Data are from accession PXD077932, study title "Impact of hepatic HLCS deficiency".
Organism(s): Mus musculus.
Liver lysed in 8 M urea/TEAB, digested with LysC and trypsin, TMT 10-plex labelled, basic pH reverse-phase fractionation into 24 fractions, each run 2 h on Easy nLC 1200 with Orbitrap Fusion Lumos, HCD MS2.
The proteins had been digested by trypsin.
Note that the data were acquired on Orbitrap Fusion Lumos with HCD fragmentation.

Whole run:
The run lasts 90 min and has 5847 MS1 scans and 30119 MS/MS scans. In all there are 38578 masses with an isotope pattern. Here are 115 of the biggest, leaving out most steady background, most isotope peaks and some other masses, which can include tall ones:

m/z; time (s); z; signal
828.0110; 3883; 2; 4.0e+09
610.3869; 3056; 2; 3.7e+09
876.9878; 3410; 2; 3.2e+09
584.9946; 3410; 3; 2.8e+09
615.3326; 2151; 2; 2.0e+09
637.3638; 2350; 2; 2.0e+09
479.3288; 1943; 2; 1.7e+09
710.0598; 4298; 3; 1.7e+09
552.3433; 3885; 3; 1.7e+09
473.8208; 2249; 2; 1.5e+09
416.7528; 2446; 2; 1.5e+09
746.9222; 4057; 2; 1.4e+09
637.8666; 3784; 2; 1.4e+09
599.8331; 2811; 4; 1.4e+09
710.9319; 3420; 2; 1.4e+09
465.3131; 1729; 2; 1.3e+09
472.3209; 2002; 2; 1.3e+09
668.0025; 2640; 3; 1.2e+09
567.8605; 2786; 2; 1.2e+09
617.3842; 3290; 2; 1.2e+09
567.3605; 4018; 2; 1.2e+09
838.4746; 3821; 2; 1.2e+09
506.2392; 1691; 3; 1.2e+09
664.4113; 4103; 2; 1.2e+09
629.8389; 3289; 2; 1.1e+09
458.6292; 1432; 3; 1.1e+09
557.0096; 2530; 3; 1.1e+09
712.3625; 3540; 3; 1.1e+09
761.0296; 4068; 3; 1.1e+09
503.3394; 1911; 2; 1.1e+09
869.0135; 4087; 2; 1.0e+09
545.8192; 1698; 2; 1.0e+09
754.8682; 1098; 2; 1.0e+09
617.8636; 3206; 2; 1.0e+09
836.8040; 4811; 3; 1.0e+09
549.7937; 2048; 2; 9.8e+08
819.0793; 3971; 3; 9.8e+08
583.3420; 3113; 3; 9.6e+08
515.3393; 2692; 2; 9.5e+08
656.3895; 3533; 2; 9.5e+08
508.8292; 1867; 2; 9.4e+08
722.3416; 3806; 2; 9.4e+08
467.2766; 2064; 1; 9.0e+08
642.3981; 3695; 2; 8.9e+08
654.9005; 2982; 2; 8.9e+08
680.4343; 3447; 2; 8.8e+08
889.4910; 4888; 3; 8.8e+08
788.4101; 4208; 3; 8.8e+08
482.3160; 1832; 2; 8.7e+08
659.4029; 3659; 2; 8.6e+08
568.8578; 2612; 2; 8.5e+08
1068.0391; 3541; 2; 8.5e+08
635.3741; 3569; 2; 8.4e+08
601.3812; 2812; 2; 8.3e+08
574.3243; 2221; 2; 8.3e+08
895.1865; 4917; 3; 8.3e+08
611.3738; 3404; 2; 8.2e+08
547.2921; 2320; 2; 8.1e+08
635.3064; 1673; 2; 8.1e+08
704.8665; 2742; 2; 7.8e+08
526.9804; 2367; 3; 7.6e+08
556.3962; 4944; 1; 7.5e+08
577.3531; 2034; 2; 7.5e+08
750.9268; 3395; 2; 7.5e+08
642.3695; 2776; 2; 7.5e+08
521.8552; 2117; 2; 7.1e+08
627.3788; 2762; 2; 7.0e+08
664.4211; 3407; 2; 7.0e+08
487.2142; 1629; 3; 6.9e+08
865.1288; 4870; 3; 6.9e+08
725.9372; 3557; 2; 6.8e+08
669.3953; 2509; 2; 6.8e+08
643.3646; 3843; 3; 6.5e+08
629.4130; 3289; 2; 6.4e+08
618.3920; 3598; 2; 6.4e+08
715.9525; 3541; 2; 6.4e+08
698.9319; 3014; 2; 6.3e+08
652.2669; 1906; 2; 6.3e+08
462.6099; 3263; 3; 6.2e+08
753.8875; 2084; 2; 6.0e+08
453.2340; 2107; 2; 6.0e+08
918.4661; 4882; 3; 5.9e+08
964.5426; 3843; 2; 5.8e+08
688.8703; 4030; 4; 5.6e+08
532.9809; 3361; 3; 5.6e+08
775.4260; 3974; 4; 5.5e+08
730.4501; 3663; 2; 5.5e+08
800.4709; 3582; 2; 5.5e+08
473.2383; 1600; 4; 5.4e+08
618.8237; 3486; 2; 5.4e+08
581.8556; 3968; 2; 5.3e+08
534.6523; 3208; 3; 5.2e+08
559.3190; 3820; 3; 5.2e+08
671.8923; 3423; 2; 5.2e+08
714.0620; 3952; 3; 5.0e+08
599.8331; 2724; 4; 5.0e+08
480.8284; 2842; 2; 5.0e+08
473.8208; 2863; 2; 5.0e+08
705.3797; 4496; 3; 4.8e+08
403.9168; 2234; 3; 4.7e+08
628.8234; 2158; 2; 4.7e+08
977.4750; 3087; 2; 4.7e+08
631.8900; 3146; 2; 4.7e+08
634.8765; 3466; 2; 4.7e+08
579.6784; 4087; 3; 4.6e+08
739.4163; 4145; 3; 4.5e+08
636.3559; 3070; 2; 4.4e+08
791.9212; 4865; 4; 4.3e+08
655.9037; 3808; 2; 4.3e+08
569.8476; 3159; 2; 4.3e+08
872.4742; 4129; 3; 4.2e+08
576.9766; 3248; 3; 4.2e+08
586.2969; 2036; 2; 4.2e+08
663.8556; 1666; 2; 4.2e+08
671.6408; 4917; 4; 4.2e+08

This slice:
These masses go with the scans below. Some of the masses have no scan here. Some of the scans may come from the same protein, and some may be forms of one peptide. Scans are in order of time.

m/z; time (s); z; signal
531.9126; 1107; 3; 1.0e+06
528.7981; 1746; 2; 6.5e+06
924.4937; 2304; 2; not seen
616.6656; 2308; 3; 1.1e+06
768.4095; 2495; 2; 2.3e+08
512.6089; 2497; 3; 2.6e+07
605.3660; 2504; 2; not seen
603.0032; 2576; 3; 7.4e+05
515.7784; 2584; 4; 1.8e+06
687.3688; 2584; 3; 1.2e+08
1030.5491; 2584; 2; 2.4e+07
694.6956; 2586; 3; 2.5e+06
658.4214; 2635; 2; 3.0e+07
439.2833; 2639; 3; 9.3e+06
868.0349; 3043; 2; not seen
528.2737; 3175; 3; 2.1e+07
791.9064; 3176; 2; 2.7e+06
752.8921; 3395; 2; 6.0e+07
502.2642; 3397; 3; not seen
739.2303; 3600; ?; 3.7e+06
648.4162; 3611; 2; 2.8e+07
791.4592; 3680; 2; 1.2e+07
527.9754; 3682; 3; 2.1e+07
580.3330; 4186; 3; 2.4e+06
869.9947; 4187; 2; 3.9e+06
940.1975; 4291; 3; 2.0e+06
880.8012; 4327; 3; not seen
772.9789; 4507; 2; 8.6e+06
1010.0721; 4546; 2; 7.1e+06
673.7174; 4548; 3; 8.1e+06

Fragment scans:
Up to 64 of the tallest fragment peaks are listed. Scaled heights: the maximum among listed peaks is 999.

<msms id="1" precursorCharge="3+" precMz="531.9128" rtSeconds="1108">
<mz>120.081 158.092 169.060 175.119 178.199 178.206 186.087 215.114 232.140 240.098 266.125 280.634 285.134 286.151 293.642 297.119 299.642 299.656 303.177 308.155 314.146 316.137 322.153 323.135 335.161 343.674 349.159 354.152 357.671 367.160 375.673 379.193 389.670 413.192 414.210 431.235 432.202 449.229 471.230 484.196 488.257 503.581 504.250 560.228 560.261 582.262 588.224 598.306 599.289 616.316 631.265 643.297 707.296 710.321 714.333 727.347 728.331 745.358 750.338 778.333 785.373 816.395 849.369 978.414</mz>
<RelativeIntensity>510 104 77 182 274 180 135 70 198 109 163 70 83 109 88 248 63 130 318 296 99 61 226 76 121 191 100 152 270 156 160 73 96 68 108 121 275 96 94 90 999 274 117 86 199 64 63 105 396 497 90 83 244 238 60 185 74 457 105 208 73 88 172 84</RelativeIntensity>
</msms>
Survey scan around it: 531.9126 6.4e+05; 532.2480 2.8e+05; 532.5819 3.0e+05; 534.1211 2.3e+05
ID: FFHQM(+15.99)AAEQGQAGR, 99%
Protein: Proline dehydrogenase 1, mitochondrial (Prodh, Q9WU79)
Peak identities: 488.257 y5; 120.081 imm. F; 616.316 y6; 745.358 y7; 599.289 y6-NH3; 303.177 y3; 432.202 b3; 707.296 b5; 778.333 b6; 560.261 b4; 232.140 y2; 727.347 y7-H2O; 175.119 y1; 849.369 b7; 266.125 internal-HQ; 354.152 b5(2+); 186.087 internal-QG; 431.235 y4; 286.151 y3-NH3; 414.210 y4-NH3; 750.338 a6; 158.092 y1-NH3; 314.146 internal-QGQ; 389.670 b6(2+); 471.230 y5-NH3; 484.196 internal-HQM(+15.99)A; 816.395 y8; 560.228 internal-FHQM(+15.99); 978.414 b8; 285.134 internal-FH; 643.297 b5-CH4SO; 728.331 y7-NH3; 785.373 b7-CH4SO; 280.634 b4(2+); 215.114 y2-NH3; 413.192 internal-FHQ; 714.333 b6-CH4SO

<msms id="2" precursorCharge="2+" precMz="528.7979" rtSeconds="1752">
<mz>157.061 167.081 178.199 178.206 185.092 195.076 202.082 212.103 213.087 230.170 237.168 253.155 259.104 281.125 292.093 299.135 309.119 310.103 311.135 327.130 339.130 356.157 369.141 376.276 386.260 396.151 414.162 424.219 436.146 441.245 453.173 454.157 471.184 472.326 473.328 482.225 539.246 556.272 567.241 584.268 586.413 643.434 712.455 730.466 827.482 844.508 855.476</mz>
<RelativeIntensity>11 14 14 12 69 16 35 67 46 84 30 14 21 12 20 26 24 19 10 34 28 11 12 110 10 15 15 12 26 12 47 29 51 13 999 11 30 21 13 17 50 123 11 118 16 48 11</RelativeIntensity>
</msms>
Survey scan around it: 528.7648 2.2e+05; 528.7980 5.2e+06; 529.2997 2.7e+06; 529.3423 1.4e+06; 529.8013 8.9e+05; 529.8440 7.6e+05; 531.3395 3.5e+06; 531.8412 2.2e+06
ID: DPNSGLPK(+229.16), 99%
Protein: Drebrin-like protein (Dbnl, Q62418)
Peak identities: 473.328 y2; 643.434 y4; 730.466 y5; 376.276 y1; 230.170 cleaved tag; 185.092 a2; 212.103 internal-PN; 471.184 b5; 586.413 y3; 844.508 y6; 453.173 b5-H2O; 213.087 b2; 202.082 internal-NS; 327.130 b3; 454.157 b5-NH3; 299.135 a3; 309.119 b3-H2O; 556.272 a6; 259.104 internal-NSG; 310.103 b3-NH3; 584.268 b6; 827.482 y6-NH3; 195.076 b2-H2O; 414.162 b4; 396.151 b4-H2O; 567.241 b6-NH3; 356.157 internal-PNSG; 712.455 y5-H2O

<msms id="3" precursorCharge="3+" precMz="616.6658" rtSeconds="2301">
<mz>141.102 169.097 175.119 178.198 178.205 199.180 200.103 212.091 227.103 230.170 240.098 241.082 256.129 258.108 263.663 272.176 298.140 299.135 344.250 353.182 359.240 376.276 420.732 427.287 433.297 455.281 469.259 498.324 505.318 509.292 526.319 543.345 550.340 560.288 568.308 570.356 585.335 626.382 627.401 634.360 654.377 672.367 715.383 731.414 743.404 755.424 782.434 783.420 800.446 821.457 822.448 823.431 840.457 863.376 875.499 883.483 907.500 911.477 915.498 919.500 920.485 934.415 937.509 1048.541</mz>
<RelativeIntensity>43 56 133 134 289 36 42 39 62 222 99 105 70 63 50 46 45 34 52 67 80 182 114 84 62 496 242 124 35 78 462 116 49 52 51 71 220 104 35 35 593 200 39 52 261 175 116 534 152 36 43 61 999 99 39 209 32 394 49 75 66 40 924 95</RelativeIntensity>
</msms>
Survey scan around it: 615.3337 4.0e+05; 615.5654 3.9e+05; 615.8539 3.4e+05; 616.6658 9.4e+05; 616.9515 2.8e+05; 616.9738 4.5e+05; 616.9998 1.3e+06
ID: (+229.16)-PQAQEQPPASPEALR, 99%
Protein: Proline dehydrogenase 1, mitochondrial (Prodh, Q9WU79)
Peak identities: 840.457 y8; 937.509 y9; 654.377 b4; 783.420 b5; 455.281 b2; 526.319 b3; 911.477 b6; 743.404 y7; 469.259 y9(2+); 230.170 cleaved tag; 585.335 y5; 883.483 a6; 672.367 y6; 755.424 a5; 175.119 y1; 498.324 a3; 420.732 y8(2+); 626.382 a4; 240.098 internal-QE-H2O; 1048.541 y10-NH3; 427.287 a2; 359.240 y3; 509.292 b3-NH3; 919.500 y9-H2O; 256.129 internal-PAS; 353.182 internal-PPAS; 920.485 y9-NH3; 258.108 internal-QE; 227.103 internal-PE; 823.431 y8-NH3; 169.097 internal-PA; 568.308 y5-NH3; 298.140 internal-PEA; 822.448 y8-H2O; 141.102 internal-PA-CO; 200.103 internal-QA

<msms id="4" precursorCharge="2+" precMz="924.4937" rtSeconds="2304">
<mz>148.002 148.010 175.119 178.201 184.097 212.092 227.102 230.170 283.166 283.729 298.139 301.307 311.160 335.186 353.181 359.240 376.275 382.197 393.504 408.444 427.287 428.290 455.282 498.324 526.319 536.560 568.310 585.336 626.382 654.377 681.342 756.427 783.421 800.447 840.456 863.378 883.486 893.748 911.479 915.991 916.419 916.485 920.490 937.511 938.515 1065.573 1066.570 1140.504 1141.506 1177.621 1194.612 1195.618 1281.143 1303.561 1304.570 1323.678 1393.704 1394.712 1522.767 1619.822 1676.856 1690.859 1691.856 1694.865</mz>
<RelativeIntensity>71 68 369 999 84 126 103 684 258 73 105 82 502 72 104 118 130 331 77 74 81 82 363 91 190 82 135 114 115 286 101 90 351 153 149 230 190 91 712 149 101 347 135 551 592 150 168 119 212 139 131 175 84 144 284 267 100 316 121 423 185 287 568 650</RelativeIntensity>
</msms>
The same neutral mass as scan 3, in a different charge state and at about the same time. Shared peaks include scan 3's b4, b5, b6, y1, y3, y5, y8 and y9.
ID: (+229.16)-PQAQEQPPASPEALR, 99%
Protein: Proline dehydrogenase 1, mitochondrial (Prodh, Q9WU79)
Peak identities: 911.479 b6; 230.170 cleaved tag; 938.515 y9 13C; 937.511 y9; 175.119 y1; 455.282 b2; 783.421 b5; 654.377 b4; 883.486 a6; 526.319 b3; 1195.618 y11 13C; 1066.570 y10 13C; 1065.573 y10; 840.456 y8; 920.490 y9-NH3; 568.310 y5-NH3; 1194.612 y11; 359.240 y3; 626.382 a4; 585.336 y5; 298.139 internal-PEA; 353.181 internal-PPAS; 1393.704 y13; 498.324 a3; 427.287 a2

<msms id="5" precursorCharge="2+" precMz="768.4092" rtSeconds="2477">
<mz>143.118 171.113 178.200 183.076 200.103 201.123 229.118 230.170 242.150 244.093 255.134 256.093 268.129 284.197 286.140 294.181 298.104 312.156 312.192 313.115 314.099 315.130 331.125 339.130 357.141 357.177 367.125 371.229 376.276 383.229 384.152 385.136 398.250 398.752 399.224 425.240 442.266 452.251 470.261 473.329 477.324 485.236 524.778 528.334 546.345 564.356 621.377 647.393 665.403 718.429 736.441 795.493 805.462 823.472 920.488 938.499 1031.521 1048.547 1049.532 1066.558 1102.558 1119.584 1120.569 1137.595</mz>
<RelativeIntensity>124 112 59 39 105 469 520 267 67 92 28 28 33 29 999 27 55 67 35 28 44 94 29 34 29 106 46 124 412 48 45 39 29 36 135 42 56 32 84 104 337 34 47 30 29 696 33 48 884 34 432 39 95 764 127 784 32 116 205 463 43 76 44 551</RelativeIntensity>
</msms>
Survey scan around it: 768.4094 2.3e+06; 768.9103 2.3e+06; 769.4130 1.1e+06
ID: DLGLAQDSATSTK(+229.16), 99%
Protein: 3-hydroxyisobutyrate dehydrogenase, mitochondrial (Hibadh, Q99L13)
Peak identities: 286.140 b3; 665.403 y4; 938.499 y7; 823.472 y6; 564.356 y3; 1137.595 y9; 229.118 b2; 201.123 a2; 1066.558 y8; 736.441 y5; 376.276 y1; 477.324 y2; 230.170 cleaved tag; 1049.532 y8-NH3; 399.224 b4; 920.488 y7-H2O; 143.118 internal-LG-CO; 371.229 a4; 1048.547 y8-H2O; 171.113 internal-LG; 200.103 internal-AQ; 805.462 y6-H2O; 315.130 internal-AQD; 244.093 internal-QD; 470.261 b5; 1119.584 y9-H2O; 242.150 internal-GLA; 442.266 a5; 647.393 y4-H2O; 524.778 y8-H2O(2+); 1120.569 y9-NH3; 718.429 y5-H2O; 268.129 b3-H2O; 452.251 b5-H2O; 546.345 y3-H2O; 331.125 internal-QDS; 284.197 internal-LGL; 313.115 internal-QDS-H2O

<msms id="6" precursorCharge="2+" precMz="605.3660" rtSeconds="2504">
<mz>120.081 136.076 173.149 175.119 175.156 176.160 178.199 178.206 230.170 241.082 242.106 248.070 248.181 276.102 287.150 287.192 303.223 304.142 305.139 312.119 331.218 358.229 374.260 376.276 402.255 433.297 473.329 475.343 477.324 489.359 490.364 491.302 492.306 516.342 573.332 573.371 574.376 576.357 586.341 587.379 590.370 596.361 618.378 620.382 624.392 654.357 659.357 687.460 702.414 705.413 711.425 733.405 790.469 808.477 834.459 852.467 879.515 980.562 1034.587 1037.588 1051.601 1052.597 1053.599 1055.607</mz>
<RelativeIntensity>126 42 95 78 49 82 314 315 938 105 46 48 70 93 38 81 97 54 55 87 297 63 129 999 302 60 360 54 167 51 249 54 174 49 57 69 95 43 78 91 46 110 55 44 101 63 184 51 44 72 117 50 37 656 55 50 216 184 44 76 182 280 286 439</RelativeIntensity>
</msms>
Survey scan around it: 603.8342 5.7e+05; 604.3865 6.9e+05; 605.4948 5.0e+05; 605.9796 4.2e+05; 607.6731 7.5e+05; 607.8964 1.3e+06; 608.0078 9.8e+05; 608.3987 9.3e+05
ID: (+229.16)-TAPSFTK(+229.16), 99%
Protein: Protein-associating with the carboxyl-terminal domain of ezrin (Scyl3, Q9DBQ7)
Peak identities: 376.276 y1; 230.170 cleaved tag; 808.477 y5; 402.255 b2; 331.218 b1; 879.515 y6; 477.324 y2; 374.260 a2; 120.081 imm. F; 711.425 y4; 596.361 precursor-H2O(2+); 624.392 y3; 303.223 a1; 586.341 b4; 705.413 a5; 834.459 b6; 733.405 b5; 790.469 y5-H2O

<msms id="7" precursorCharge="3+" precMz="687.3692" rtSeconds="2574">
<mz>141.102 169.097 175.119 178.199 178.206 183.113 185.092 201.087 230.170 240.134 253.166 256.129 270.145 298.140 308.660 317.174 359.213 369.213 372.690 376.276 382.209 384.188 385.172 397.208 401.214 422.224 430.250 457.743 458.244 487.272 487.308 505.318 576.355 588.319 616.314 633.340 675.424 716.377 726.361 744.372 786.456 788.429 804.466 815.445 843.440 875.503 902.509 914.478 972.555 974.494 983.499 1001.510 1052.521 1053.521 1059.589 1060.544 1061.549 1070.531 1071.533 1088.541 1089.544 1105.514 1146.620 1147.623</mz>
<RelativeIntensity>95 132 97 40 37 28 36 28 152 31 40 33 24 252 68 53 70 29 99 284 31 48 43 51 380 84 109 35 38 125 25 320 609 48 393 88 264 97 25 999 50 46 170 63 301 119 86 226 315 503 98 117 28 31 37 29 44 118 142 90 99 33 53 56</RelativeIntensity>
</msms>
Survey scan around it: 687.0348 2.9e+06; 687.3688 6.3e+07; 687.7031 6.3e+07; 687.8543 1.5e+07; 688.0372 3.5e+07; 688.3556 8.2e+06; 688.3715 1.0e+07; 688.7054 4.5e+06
ID: (+229.16)-EAGEQVASSPAEVAEK(+229.16), 99%
Protein: 3-hydroxyisobutyrate dehydrogenase, mitochondrial (Hibadh, Q99L13)
Peak identities: 744.372 b5; 576.355 y3; 616.314 b4; 505.318 y2; 972.555 y7; 843.440 b6; 376.276 y1; 675.424 y4; 298.140 internal-PAE; 914.478 b7; 804.466 y5; 230.170 cleaved tag; 1071.533 b9-H2O 13C; 169.097 internal-PA; 487.272 b3; 875.503 y6; 1070.531 b9-H2O; 1001.510 b8; 430.250 b2; 1089.544 b9 13C; 983.499 b8-H2O; 716.377 a5; 141.102 internal-PA-CO; 1088.541 b9; 359.213 b1; 815.445 a6; 1147.623 y9 13C; 1146.620 y9; 397.208 internal-PAEV; 786.456 y5-H2O; 588.319 a4; 385.172 internal-SPAE; 253.166 y2(2+); 1059.589 y8; 185.092 internal-SP; 256.129 internal-SPA; 1060.544 a9; 201.087 internal-AE; 726.361 b5-H2O; 487.308 y2-H2O

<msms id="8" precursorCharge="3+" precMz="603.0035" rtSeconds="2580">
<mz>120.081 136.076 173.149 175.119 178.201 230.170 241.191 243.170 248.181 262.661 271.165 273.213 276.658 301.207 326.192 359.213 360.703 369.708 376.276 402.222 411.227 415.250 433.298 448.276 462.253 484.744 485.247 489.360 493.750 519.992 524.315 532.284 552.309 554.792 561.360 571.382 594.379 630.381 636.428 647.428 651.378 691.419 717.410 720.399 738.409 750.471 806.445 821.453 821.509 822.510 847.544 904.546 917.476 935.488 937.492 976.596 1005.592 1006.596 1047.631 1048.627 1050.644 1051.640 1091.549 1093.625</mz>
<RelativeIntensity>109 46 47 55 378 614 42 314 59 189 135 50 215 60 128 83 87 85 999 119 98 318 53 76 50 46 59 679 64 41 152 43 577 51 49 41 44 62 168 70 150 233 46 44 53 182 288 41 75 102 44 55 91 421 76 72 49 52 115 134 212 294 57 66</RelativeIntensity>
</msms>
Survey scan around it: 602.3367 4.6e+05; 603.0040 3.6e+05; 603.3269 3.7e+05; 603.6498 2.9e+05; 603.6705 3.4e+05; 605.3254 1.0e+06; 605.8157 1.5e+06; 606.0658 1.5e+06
ID: (+229.16)-ANHVSTM(+15.99)ANFLK(+229.16), 99%
Protein: Drebrin-like protein (Dbnl, Q62418)
Peak identities: 376.276 y1; 489.360 y2; 230.170 cleaved tag; 552.309 b3; 415.250 b2; 276.658 b3(2+); 750.471 y4; 636.428 y3; 524.315 a3; 651.378 b4; 326.192 b4(2+); 120.081 imm. F; 411.227 b6-H2O(2+); 360.703 b5-H2O(2+); 369.708 b5(2+); 821.509 y5; 493.750 b7(2+); 301.207 b1; 904.546 y6-CH4SO; 738.409 b5; 1006.596 y7-CH4SO 13C; 273.213 a1; 1005.592 y7-CH4SO; 484.744 b7-H2O(2+); 720.399 b5-H2O; 821.453 b6-H2O

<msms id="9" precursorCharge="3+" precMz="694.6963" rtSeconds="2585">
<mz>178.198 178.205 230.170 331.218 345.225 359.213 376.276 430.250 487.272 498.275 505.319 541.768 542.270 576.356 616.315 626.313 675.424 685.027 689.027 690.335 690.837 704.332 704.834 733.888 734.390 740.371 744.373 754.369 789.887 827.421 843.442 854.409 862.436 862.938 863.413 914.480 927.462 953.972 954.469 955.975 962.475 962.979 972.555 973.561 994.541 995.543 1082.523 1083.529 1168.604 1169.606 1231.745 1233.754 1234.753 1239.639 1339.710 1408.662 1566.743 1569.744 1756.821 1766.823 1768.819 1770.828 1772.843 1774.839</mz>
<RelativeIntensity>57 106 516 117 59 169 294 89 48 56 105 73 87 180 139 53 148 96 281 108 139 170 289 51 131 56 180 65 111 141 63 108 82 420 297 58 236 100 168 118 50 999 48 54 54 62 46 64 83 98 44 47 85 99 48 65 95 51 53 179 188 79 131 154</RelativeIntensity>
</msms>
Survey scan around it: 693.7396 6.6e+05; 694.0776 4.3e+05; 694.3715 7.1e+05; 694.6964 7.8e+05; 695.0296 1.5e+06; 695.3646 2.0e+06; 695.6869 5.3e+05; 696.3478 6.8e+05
Relative to scan 7, this peptide measures about 21.98 Da heavier. Shared peaks include that scan's b4, b5, b6, b7, y1, y2, y3 and y4. Moved by the same mass: that scan's y7 to 994.541, y9 to 1168.604.
ID: (+229.16)-EAGEQVASSPAEVAEK(+229.16) with a sodium ion in place of a proton (+21.982 Da) (unlocalised), 90%
Protein: 3-hydroxyisobutyrate dehydrogenase, mitochondrial (Hibadh, Q99L13)
Peak identities: 230.170 cleaved tag; 376.276 y1; 689.027 precursor-NH3(3+); 744.373 b5; 576.356 y3; 359.213 b1; 675.424 y4; 616.315 b4; 331.218 a1; 505.319 y2; 1239.639 y10; 1169.606 y9 13C; 430.250 b2; 1168.604 y9; 862.436 y15(2+); 843.442 b6; 995.543 y7 13C; 914.480 b7; 994.541 y7; 733.888 y12(2+); 487.272 b3

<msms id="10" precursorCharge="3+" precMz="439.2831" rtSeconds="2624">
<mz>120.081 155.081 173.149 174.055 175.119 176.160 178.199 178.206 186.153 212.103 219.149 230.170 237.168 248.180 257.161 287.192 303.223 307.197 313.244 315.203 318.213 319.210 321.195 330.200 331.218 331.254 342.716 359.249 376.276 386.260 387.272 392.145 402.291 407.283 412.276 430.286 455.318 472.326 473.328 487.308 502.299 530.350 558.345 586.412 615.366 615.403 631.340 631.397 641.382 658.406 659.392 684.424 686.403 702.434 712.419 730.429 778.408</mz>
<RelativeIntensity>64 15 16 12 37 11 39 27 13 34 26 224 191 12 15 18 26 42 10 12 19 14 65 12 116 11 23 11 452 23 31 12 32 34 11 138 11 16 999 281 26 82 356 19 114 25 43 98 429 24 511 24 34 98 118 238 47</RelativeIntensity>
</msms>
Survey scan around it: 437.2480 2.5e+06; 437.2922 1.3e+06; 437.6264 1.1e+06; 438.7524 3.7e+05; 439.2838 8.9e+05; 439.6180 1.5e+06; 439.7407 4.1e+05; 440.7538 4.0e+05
ID: (+229.16)-TVGATALPK(+229.16), 99%
Protein: T-complex protein 1 subunit theta (Cct8, P42932)
Peak identities: 473.328 y2; 659.392 b5; 376.276 y1; 641.382 b5-H2O; 558.345 b4; 487.308 b3; 730.429 b6; 230.170 cleaved tag; 237.168 y2(2+); 430.286 b2; 712.419 b6-H2O; 331.218 b1; 631.397 a5; 702.434 a6; 530.350 a4; 402.291 a2; 303.223 a1; 586.412 y3; 455.318 y2-H2O; 412.276 b2-H2O; 359.249 y1-NH3

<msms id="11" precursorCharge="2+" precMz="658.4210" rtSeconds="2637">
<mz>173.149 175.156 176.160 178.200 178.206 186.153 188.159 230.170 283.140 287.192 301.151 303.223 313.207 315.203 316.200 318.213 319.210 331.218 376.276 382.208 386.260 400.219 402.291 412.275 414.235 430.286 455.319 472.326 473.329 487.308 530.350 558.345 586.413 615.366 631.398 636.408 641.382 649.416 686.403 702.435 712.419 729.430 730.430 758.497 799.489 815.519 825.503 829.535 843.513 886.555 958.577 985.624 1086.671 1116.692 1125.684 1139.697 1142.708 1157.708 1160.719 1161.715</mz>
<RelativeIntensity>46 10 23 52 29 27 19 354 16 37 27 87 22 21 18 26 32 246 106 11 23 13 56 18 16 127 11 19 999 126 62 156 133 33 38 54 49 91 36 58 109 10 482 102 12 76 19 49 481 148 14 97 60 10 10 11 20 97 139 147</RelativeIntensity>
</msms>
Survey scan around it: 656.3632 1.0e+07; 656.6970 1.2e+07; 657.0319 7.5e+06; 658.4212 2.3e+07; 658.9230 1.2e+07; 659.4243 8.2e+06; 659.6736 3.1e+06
The same neutral mass as scan 10, at another charge and at about the same time. Recurring here: that scan's b1, b2, b3, b4, b6, y1, y2 and y3.
ID: (+229.16)-TVGATALPK(+229.16), 99%
Protein: T-complex protein 1 subunit theta (Cct8, P42932)
Peak identities: 473.329 y2; 730.430 b6; 843.513 b7; 230.170 cleaved tag; 331.218 b1; 558.345 b4; 886.555 y7; 586.413 y3; 430.286 b2; 487.308 b3; 712.419 b6-H2O; 376.276 y1; 758.497 y5; 985.624 y8; 649.416 precursor-H2O(2+); 303.223 a1; 815.519 a7; 530.350 a4; 702.435 a6; 402.291 a2; 829.535 y6; 641.382 b5-H2O; 301.151 internal-GATA; 825.503 b7-H2O; 412.275 b2-H2O; 455.319 y2-H2O

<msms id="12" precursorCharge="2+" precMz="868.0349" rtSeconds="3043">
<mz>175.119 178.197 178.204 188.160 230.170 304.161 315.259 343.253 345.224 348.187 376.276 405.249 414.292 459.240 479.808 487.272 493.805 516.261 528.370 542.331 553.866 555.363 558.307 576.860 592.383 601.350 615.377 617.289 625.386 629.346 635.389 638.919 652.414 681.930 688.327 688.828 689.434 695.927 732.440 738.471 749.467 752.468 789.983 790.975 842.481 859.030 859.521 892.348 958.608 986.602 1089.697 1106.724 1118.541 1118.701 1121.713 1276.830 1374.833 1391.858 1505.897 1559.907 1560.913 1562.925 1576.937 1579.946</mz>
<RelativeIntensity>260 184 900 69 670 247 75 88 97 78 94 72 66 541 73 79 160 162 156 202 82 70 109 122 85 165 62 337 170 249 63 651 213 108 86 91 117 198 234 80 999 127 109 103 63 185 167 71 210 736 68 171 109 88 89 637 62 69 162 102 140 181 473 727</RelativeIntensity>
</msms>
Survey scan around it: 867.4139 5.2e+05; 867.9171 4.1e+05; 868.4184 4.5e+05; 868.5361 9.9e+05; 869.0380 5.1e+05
ID: (+229.16)-GGDGIK(+229.16)PPPIIGR, 99%
Protein: Obg-like ATPase 1 (Ola1, Q9CZ30)
Peak identities: 749.467 y7; 986.602 b6; 230.170 cleaved tag; 638.919 y10(2+); 1276.830 y10; 459.240 b3; 175.119 y1; 629.346 b5; 732.440 y7-NH3; 652.414 y6; 958.608 a6; 542.331 b7(2+); 695.927 b10(2+); 859.030 precursor-H2O(2+); 1106.724 y8; 859.521 precursor-NH3(2+); 601.350 a5; 516.261 b4; 493.805 b6(2+); 528.370 internal-GIK(+229.16); 752.468 b11(2+); 345.224 y3; 553.866 y8(2+); 405.249 internal-PPPI; 555.363 y5; 1391.858 y11; 1089.697 y8-NH3; 635.389 y6-NH3; 1374.833 y11-NH3

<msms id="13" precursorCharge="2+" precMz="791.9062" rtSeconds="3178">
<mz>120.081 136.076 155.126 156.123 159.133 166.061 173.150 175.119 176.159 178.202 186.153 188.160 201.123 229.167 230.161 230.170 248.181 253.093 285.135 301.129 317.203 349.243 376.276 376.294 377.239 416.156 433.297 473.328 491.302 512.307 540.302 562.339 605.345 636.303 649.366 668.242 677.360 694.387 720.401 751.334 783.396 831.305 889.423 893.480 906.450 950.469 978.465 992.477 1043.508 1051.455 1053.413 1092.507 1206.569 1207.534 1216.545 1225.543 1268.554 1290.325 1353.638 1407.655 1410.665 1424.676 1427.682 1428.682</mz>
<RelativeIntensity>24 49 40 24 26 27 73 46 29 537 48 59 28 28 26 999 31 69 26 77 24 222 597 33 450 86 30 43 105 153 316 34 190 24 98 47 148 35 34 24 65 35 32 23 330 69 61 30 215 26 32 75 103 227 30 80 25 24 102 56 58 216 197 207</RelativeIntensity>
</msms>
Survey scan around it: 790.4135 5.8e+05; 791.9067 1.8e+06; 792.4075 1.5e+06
ID: (+229.16)-FYHDWNDK(+229.16), 99%
Protein: Obg-like ATPase 1 (Ola1, Q9CZ30)
Peak identities: 230.170 cleaved tag; 376.276 y1; 377.239 b1; 906.450 y5; 540.302 b2; 1207.534 b7; 349.243 a1; 1043.508 y6; 605.345 y3; 512.307 a2; 677.360 b3; 491.302 y2; 1206.569 y7; 649.366 a3; 416.156 internal-YHD; 301.129 internal-YH; 1092.507 b6; 253.093 internal-HD; 950.469 a5; 783.396 precursor-NH3(2+); 978.465 b5; 136.076 imm. Y; 889.423 y5-NH3; 120.081 imm. F

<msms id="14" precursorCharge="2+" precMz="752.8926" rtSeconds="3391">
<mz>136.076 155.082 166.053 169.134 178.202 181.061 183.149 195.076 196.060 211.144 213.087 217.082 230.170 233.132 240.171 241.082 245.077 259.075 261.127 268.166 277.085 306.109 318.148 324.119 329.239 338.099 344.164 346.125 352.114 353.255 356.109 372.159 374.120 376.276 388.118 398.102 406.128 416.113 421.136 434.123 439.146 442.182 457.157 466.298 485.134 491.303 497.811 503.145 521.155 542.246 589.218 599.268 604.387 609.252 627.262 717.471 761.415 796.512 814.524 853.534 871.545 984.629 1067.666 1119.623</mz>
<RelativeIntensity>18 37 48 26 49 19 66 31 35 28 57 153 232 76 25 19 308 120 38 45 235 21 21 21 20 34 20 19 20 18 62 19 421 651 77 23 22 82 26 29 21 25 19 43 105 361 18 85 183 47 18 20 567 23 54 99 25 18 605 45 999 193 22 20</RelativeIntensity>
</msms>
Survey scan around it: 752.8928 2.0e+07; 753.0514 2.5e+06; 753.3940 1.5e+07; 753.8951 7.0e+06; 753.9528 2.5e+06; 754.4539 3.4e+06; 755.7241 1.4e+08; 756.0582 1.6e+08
ID: DEEM(+15.99)IGPILDK(+229.16), 99%
Protein: Obg-like ATPase 1 (Ola1, Q9CZ30)
Peak identities: 871.545 y6; 376.276 y1; 814.524 y5; 604.387 y3; 374.120 b3; 491.303 y2; 245.077 b2; 277.085 internal-EM(+15.99); 230.170 cleaved tag; 984.629 y7; 521.155 b4; 217.082 a2; 259.075 internal-EM(+15.99)-H2O; 717.471 y4; 503.145 b4-H2O; 388.118 internal-EEM(+15.99)-H2O; 233.132 internal-M(+15.99)I-CO; 183.149 internal-PI-CO; 356.109 b3-H2O; 627.262 b6-CH4SO; 268.166 internal-IGP; 853.534 y6-H2O; 261.127 internal-M(+15.99)I; 155.082 internal-GP; 211.144 internal-PI; 1067.666 y8-CH4SO; 406.128 internal-EEM(+15.99); 318.148 internal-M(+15.99)IG; 346.125 a3; 457.157 b4-CH4SO; 796.512 y5-H2O

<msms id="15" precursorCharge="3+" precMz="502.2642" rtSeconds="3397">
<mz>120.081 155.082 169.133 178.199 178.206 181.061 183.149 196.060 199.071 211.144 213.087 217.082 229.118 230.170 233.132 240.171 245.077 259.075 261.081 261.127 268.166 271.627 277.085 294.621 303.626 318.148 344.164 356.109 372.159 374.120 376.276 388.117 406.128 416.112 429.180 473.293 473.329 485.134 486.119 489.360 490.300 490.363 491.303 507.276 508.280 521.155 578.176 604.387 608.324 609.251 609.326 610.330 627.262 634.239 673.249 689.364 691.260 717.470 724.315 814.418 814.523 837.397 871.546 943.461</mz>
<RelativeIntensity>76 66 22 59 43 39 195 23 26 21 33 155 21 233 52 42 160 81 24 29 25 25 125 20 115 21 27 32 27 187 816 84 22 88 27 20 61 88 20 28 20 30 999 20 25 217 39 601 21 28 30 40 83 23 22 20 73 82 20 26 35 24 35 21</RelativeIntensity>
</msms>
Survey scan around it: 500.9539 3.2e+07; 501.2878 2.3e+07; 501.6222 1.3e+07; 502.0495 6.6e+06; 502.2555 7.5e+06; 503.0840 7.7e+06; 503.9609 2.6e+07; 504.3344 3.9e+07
The same neutral mass as scan 14, in a different charge state and at about the same time. Recurring here: scan 14's b3, b4, y1, y2, y3, y4, y5 and y6.
ID: DEEM(+15.99)IGPILDK(+229.16), 99%
Protein: Obg-like ATPase 1 (Ola1, Q9CZ30)
Peak identities: 491.303 y2; 376.276 y1; 604.387 y3; 230.170 cleaved tag; 521.155 b4; 183.149 internal-PI-CO; 374.120 b3; 245.077 b2; 217.082 a2; 277.085 internal-EM(+15.99); 388.117 internal-EEM(+15.99)-H2O; 627.262 b6-CH4SO; 717.470 y4; 259.075 internal-EM(+15.99)-H2O; 691.260 b6; 155.082 internal-GP; 233.132 internal-M(+15.99)I-CO; 814.523 y5; 871.546 y6; 356.109 b3-H2O; 261.127 internal-M(+15.99)I; 268.166 internal-IGP; 837.397 b8-CH4SO; 634.239 b5; 673.249 b6-H2O; 406.128 internal-EEM(+15.99); 318.148 internal-M(+15.99)IG; 211.144 internal-PI; 229.118 internal-LD; 724.315 b7-CH4SO; 473.293 y2-H2O

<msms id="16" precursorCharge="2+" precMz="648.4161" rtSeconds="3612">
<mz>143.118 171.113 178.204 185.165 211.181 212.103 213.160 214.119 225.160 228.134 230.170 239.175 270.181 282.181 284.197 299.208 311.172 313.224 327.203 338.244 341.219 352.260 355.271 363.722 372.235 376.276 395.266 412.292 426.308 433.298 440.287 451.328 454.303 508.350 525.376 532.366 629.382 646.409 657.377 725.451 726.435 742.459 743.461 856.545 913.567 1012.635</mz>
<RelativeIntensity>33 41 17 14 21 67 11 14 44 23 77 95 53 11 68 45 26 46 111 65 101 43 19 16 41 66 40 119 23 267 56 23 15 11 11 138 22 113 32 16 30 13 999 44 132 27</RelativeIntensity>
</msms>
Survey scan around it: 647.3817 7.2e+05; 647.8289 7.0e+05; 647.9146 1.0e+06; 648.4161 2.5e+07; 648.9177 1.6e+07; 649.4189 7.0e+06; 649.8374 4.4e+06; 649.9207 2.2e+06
ID: IGIVGLPNVGK(+229.16), 99%
Protein: Obg-like ATPase 1 (Ola1, Q9CZ30)
Peak identities: 743.461 y5; 433.298 y2; 532.366 y3; 913.567 y7; 412.292 a5; 646.409 y4; 327.203 internal-GIVG; 230.170 cleaved tag; 284.197 b3; 212.103 internal-PN; 376.276 y1; 440.287 b5; 270.181 internal-GIV; 856.545 y6; 171.113 b2; 372.235 y5(2+); 143.118 a2; 726.435 y5-NH3; 1012.635 y8; 311.172 internal-PNV; 629.382 y4-NH3; 363.722 y5-NH3(2+); 214.119 internal-NV; 185.165 internal-IV-CO; 213.160 internal-IV

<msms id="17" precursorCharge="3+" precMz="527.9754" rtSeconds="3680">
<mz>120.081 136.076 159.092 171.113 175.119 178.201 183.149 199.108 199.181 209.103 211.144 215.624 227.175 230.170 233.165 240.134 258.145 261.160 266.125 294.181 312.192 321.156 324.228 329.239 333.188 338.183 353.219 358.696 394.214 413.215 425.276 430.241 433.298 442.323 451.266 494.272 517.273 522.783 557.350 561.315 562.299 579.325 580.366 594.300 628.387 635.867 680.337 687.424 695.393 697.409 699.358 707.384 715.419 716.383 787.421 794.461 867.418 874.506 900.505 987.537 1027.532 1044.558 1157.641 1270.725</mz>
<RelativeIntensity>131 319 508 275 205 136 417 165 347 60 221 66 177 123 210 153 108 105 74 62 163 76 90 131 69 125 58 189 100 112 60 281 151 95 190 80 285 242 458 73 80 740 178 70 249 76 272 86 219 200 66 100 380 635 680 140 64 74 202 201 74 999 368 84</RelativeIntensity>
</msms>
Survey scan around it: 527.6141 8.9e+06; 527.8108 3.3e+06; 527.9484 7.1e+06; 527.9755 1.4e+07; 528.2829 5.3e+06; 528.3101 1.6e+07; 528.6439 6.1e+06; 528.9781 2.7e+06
ID: TPILLGSLAHQIYR, 99%
Protein: 3-hydroxyisobutyrate dehydrogenase, mitochondrial (Hibadh, Q99L13)
Peak identities: 1044.558 y9; 579.325 y4; 787.421 y6; 716.383 y5; 183.149 internal-PI-CO; 1157.641 y10; 199.181 internal-IL-CO; 136.076 imm. Y; 171.113 a2; 522.783 y9(2+); 211.144 internal-PI; 695.393 b13-H2O(2+); 175.119 y1; 900.505 y7; 987.537 y8; 451.266 y3; 358.696 y5(2+); 227.175 internal-IL; 199.108 b2; 312.192 b3; 240.134 internal-LGS-H2O; 338.183 y2; 258.145 internal-LGS; 394.214 y6(2+); 324.228 internal-PIL; 1270.725 y11; 562.299 y4-NH3; 494.272 y8(2+); 635.867 y11(2+); 321.156 y2-NH3; 266.125 internal-HQ; 1027.532 y9-NH3; 561.315 y4-H2O; 699.358 y5-NH3; 294.181 b3-H2O; 425.276 b4; 209.103 internal-AH

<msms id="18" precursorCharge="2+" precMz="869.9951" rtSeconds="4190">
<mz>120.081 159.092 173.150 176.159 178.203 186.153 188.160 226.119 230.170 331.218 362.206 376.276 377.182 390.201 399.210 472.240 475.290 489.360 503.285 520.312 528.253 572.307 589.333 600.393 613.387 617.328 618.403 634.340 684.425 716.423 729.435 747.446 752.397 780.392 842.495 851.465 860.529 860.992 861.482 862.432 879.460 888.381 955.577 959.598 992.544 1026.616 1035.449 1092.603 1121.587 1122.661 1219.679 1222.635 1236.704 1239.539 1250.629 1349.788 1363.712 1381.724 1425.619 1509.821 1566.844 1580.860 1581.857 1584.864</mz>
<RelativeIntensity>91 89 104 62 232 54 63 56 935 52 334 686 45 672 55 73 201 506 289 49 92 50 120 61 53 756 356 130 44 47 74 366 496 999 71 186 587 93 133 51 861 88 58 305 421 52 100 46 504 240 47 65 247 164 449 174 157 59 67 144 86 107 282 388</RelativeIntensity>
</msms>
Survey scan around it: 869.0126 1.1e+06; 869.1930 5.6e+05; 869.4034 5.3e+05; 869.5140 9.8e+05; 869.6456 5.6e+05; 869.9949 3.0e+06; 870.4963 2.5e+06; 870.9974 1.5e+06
ID: (+229.16)-C(+57.02)LNYVLEELK(+229.16), 99%
Protein: Proline dehydrogenase 1, mitochondrial (Prodh, Q9WU79)
Peak identities: 780.392 b4; 230.170 cleaved tag; 879.460 b5; 617.328 b3; 376.276 y1; 390.201 b1; 860.529 y5; 489.360 y2; 1121.587 b7; 752.397 a4; 1250.629 b8; 992.544 b6; 747.446 y4; 618.403 y3; 362.206 a1; 959.598 y6; 503.285 b2; 1236.704 y8; 1122.661 y7; 475.290 a2; 851.465 a5; 1349.788 y9; 1363.712 b9; 861.482 precursor-NH3(2+); 589.333 a3; 860.992 precursor-H2O(2+); 729.435 y4-H2O; 1222.635 a8; 600.393 y3-H2O; 862.432 b5-NH3; 1219.679 y8-NH3; 377.182 internal-NYV

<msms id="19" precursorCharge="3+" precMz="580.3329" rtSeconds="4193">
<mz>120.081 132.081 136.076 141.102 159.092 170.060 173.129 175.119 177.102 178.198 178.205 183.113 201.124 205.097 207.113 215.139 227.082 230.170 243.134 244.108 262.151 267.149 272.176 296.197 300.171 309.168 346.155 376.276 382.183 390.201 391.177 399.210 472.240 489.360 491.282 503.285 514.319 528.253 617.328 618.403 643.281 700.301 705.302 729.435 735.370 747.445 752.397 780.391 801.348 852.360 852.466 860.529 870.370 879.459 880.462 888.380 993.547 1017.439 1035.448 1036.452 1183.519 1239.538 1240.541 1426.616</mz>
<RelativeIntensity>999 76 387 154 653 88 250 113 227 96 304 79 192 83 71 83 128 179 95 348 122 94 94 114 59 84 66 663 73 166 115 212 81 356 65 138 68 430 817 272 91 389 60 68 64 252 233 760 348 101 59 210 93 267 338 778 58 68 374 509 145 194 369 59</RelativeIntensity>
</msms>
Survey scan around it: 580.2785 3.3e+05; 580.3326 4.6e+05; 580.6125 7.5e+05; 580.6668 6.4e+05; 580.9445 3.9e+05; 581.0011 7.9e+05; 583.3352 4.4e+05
Same neutral mass as scan 18, at another charge and at about the same time. Recurring here: scan 18's b3, b4, b5, y1, y2, y3, y4 and y5.
ID: (+229.16)-C(+57.02)LNYVLEELK(+229.16), 99%
Protein: Proline dehydrogenase 1, mitochondrial (Prodh, Q9WU79)
Peak identities: 617.328 b3; 780.391 b4; 376.276 y1; 136.076 imm. Y; 489.360 y2; 618.403 y3; 879.459 b5; 747.445 y4; 752.397 a4; 860.529 y5; 230.170 cleaved tag; 390.201 b1; 503.285 b2; 729.435 y4-H2O

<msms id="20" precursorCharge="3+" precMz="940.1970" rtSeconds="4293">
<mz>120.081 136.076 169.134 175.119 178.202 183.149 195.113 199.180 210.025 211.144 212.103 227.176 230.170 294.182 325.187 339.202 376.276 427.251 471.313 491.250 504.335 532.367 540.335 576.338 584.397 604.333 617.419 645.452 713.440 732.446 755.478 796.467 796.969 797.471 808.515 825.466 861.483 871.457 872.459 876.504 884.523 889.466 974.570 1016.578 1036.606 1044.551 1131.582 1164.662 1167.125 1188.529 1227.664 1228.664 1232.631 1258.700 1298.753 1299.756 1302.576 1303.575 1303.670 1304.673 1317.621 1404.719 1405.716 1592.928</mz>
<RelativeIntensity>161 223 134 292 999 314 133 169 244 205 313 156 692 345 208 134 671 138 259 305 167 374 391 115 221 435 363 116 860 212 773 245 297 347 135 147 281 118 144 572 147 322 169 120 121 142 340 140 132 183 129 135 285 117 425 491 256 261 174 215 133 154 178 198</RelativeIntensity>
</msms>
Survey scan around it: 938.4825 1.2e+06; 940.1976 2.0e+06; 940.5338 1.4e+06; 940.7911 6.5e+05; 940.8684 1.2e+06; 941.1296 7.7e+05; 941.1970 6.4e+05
ID: (+229.16)-NM(+15.99)LPSTPLQPPVPNLLEDIQK(+229.16), 99%
Protein: Protein transport protein Sec24A (Sec24a, Q3U2P1)
Peak identities: 230.170 cleaved tag; 376.276 y1; 1299.756 y9 13C; 604.333 b3; 1298.753 y9; 540.335 b3-CH4SO; 617.419 y3; 797.471 y12(2+) 13C2; 294.182 internal-PPV; 889.466 b6; 491.250 b2; 796.969 y12(2+) 13C; 861.483 y5; 796.467 y12(2+); 732.446 y4; 325.187 internal-PNL; 974.570 y6; 504.335 y2; 825.466 b6-CH4SO; 427.251 b2-CH4SO; 1228.664 b9 13C; 339.202 internal-PLQ; 1227.664 b9; 871.457 b6-H2O; 576.338 a3

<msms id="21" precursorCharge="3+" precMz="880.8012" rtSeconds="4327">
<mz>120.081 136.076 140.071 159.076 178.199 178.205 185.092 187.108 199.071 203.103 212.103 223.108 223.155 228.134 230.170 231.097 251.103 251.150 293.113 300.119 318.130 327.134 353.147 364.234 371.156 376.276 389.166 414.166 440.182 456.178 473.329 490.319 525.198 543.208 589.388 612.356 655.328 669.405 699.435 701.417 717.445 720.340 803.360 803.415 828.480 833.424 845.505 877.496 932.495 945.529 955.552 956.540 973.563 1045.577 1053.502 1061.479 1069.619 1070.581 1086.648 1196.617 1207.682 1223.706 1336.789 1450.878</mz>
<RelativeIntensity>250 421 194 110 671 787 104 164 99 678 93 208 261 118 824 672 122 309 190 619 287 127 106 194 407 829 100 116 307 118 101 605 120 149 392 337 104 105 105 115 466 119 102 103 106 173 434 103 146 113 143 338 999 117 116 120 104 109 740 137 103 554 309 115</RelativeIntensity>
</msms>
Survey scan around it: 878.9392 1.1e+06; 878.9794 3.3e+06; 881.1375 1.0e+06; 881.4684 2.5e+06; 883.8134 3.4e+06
ID: TESALSYYEFLLHIQQQVNK(+229.16), 99%
Protein: Protein transport protein Sec24A (Sec24a, Q3U2P1)
Peak identities: 973.563 y6; 376.276 y1; 230.170 cleaved tag; 1086.648 y7; 203.103 a2; 231.097 b2; 300.119 b3-H2O; 490.319 y2; 1223.706 y8; 717.445 y4; 845.505 y5; 136.076 imm. Y; 371.156 b4-H2O; 589.388 y3; 956.540 y6-NH3; 612.356 y8(2+); 1336.789 y9; 251.150 internal-LH; 440.182 internal-YEF; 318.130 b3; 223.155 internal-LH-CO; 120.081 imm. F; 223.108 internal-SY-CO; 364.234 internal-LLH; 293.113 internal-YE; 543.208 internal-SYYE; 327.134 internal-YY; 251.103 internal-SY; 228.134 internal-QV; 456.178 internal-YYE; 414.166 internal-SYY; 159.076 internal-SA; 828.480 y5-NH3; 699.435 y4-H2O; 1069.619 y7-NH3; 389.166 b4

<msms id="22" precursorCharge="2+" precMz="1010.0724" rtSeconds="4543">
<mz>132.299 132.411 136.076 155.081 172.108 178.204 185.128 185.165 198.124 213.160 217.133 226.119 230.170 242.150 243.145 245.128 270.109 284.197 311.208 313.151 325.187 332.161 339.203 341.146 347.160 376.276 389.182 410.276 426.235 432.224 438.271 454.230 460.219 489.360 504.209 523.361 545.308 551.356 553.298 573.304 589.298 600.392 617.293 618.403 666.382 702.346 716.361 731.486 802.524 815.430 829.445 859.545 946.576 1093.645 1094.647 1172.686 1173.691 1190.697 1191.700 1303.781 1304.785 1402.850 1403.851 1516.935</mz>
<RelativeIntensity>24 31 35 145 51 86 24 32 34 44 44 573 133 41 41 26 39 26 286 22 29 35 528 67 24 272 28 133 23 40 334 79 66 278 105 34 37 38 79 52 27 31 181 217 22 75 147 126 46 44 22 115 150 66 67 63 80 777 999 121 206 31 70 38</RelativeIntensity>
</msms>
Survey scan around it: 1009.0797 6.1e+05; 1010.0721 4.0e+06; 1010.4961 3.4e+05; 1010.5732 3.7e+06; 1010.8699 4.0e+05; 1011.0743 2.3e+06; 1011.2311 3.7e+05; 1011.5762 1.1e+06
ID: YDPGALVIPFSGALELK(+229.16), 99%
Protein: Obg-like ATPase 1 (Ola1, Q9CZ30)
Peak identities: 1191.700 y9 13C; 1190.697 y9; 226.119 internal-PGA; 339.203 internal-PGAL; 438.271 internal-PGALV; 489.360 y2; 376.276 y1; 618.403 y3; 617.293 b6; 946.576 y7; 716.361 b7; 230.170 cleaved tag; 731.486 y4; 1303.781 y10; 859.545 y6; 504.209 b5; 1173.691 y9-H2O 13C; 341.146 internal-DPGA; 1094.647 y8 13C; 460.219 internal-PFSGA; 1093.645 y8; 1172.686 y9-H2O; 573.304 internal-PFSGAL; 802.524 y5; 242.150 internal-GAL; 270.109 internal-DPG; 551.356 internal-PGALVI; 136.076 imm. Y; 332.161 internal-PFS; 1402.850 y11; 600.392 y3-H2O; 389.182 internal-PFSG; 589.298 a6; 284.197 internal-ALV; 829.445 b8

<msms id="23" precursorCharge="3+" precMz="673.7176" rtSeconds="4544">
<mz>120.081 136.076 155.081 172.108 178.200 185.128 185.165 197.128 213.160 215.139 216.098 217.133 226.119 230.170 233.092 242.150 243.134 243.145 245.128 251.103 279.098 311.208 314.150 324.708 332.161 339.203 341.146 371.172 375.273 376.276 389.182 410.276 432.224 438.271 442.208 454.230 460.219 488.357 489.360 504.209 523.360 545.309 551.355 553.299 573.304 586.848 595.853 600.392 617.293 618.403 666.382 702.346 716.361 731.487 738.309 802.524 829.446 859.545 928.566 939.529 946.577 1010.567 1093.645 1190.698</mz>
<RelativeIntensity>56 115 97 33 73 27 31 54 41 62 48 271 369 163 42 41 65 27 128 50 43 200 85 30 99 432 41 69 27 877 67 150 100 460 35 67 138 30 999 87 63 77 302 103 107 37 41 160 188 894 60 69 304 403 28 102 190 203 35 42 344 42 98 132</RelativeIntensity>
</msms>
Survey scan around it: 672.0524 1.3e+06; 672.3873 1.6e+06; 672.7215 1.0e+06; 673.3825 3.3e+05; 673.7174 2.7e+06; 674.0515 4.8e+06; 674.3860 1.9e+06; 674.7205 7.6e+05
Same neutral mass as scan 22, in a different charge state and at about the same time. Shared peaks include that scan's y2, y3, y4, y5, y6, y7, y8 and y9.
ID: YDPGALVIPFSGALELK(+229.16), 99%
Protein: Obg-like ATPase 1 (Ola1, Q9CZ30)
Peak identities: 489.360 y2; 618.403 y3; 376.276 y1; 438.271 internal-PGALV; 339.203 internal-PGAL; 731.487 y4; 226.119 internal-PGA; 946.577 y7; 716.361 b7; 551.355 internal-PGALVI; 217.133 internal-PF-CO; 859.545 y6; 829.446 b8; 617.293 b6; 230.170 cleaved tag; 600.392 y3-H2O; 460.219 internal-PFSGA; 1190.698 y9; 245.128 internal-PF; 136.076 imm. Y; 573.304 internal-PFSGAL; 802.524 y5; 332.161 internal-PFS; 1093.645 y8; 155.081 internal-PG; 504.209 b5; 314.150 internal-PFS-H2O; 389.182 internal-PFSG; 243.134 internal-LE; 215.139 internal-LE-CO; 120.081 imm. F; 251.103 a2; 216.098 internal-SGA; 279.098 b2; 213.160 internal-LV; 595.853 y9(2+); 242.150 internal-GAL; 341.146 internal-DPGA; 586.848 y9-H2O(2+); 928.566 y7-H2O; 185.165 internal-LV-CO; 185.128 internal-AL

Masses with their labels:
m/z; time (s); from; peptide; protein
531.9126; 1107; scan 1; FFHQM(+15.99)AAEQGQAGR; Prodh
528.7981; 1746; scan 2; DPNSGLPK(+229.16); Dbnl
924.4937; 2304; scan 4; (+229.16)-PQAQEQPPASPEALR; Prodh
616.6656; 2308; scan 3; (+229.16)-PQAQEQPPASPEALR; Prodh
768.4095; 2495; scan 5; DLGLAQDSATSTK(+229.16); Hibadh
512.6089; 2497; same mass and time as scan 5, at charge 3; DLGLAQDSATSTK(+229.16); Hibadh
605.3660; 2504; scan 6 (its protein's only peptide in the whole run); (+229.16)-TAPSFTK(+229.16); Scyl3 (rests on one peptide)
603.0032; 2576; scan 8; (+229.16)-ANHVSTM(+15.99)ANFLK(+229.16); Dbnl
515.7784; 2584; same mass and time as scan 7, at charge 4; (+229.16)-EAGEQVASSPAEVAEK(+229.16); Hibadh
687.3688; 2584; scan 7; (+229.16)-EAGEQVASSPAEVAEK(+229.16); Hibadh
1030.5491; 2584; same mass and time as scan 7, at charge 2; (+229.16)-EAGEQVASSPAEVAEK(+229.16); Hibadh
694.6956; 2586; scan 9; (+229.16)-EAGEQVASSPAEVAEK(+229.16) and a sodium ion in place of a proton (+21.982 Da), position not fixed by the fragments; Hibadh
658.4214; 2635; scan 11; (+229.16)-TVGATALPK(+229.16); Cct8
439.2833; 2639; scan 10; (+229.16)-TVGATALPK(+229.16); Cct8
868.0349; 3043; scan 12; (+229.16)-GGDGIK(+229.16)PPPIIGR; Ola1
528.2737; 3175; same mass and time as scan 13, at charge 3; (+229.16)-FYHDWNDK(+229.16); Ola1
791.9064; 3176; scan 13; (+229.16)-FYHDWNDK(+229.16); Ola1
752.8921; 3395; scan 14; DEEM(+15.99)IGPILDK(+229.16); Ola1
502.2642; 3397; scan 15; DEEM(+15.99)IGPILDK(+229.16); Ola1
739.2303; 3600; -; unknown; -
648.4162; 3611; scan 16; IGIVGLPNVGK(+229.16); Ola1
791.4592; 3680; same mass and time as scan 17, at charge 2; TPILLGSLAHQIYR; Hibadh
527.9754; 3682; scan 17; TPILLGSLAHQIYR; Hibadh
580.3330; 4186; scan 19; (+229.16)-C(+57.02)LNYVLEELK(+229.16); Prodh
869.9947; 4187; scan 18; (+229.16)-C(+57.02)LNYVLEELK(+229.16); Prodh
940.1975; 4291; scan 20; (+229.16)-NM(+15.99)LPSTPLQPPVPNLLEDIQK(+229.16); Sec24a
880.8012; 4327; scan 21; TESALSYYEFLLHIQQQVNK(+229.16); Sec24a
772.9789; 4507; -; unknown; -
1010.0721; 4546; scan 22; YDPGALVIPFSGALELK(+229.16); Ola1
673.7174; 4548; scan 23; YDPGALVIPFSGALELK(+229.16); Ola1

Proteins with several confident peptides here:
- Scans 1, 3, 4, 18 and 19: 3 peptides of Proline dehydrogenase 1, mitochondrial (Prodh, Q9WU79). These scans cover residues 23-37, 256-269 and 476-485 of its 599 residues.
- Scans 2 and 8: 2 peptides of Drebrin-like protein (Dbnl, Q62418). These scans cover residues 71-78 and 98-109 of its 436 residues.
- Scans 5, 7, 9 and 17: 3 peptides of 3-hydroxyisobutyrate dehydrogenase, mitochondrial (Hibadh, Q99L13). These scans cover residues 79-94 and 284-310 of its 335 residues.
- Scans 12, 13, 14, 15, 16, 22 and 23: 5 peptides of Obg-like ATPase 1 (Ola1, Q9CZ30). These scans cover residues 6-18, 25-35, 156-166, 202-209 and 254-270 of its 396 residues.
- Scans 20 and 21: 2 peptides of Protein transport protein Sec24A (Sec24a, Q3U2P1). These scans cover residues 355-375 and 1071-1090 of its 1090 residues.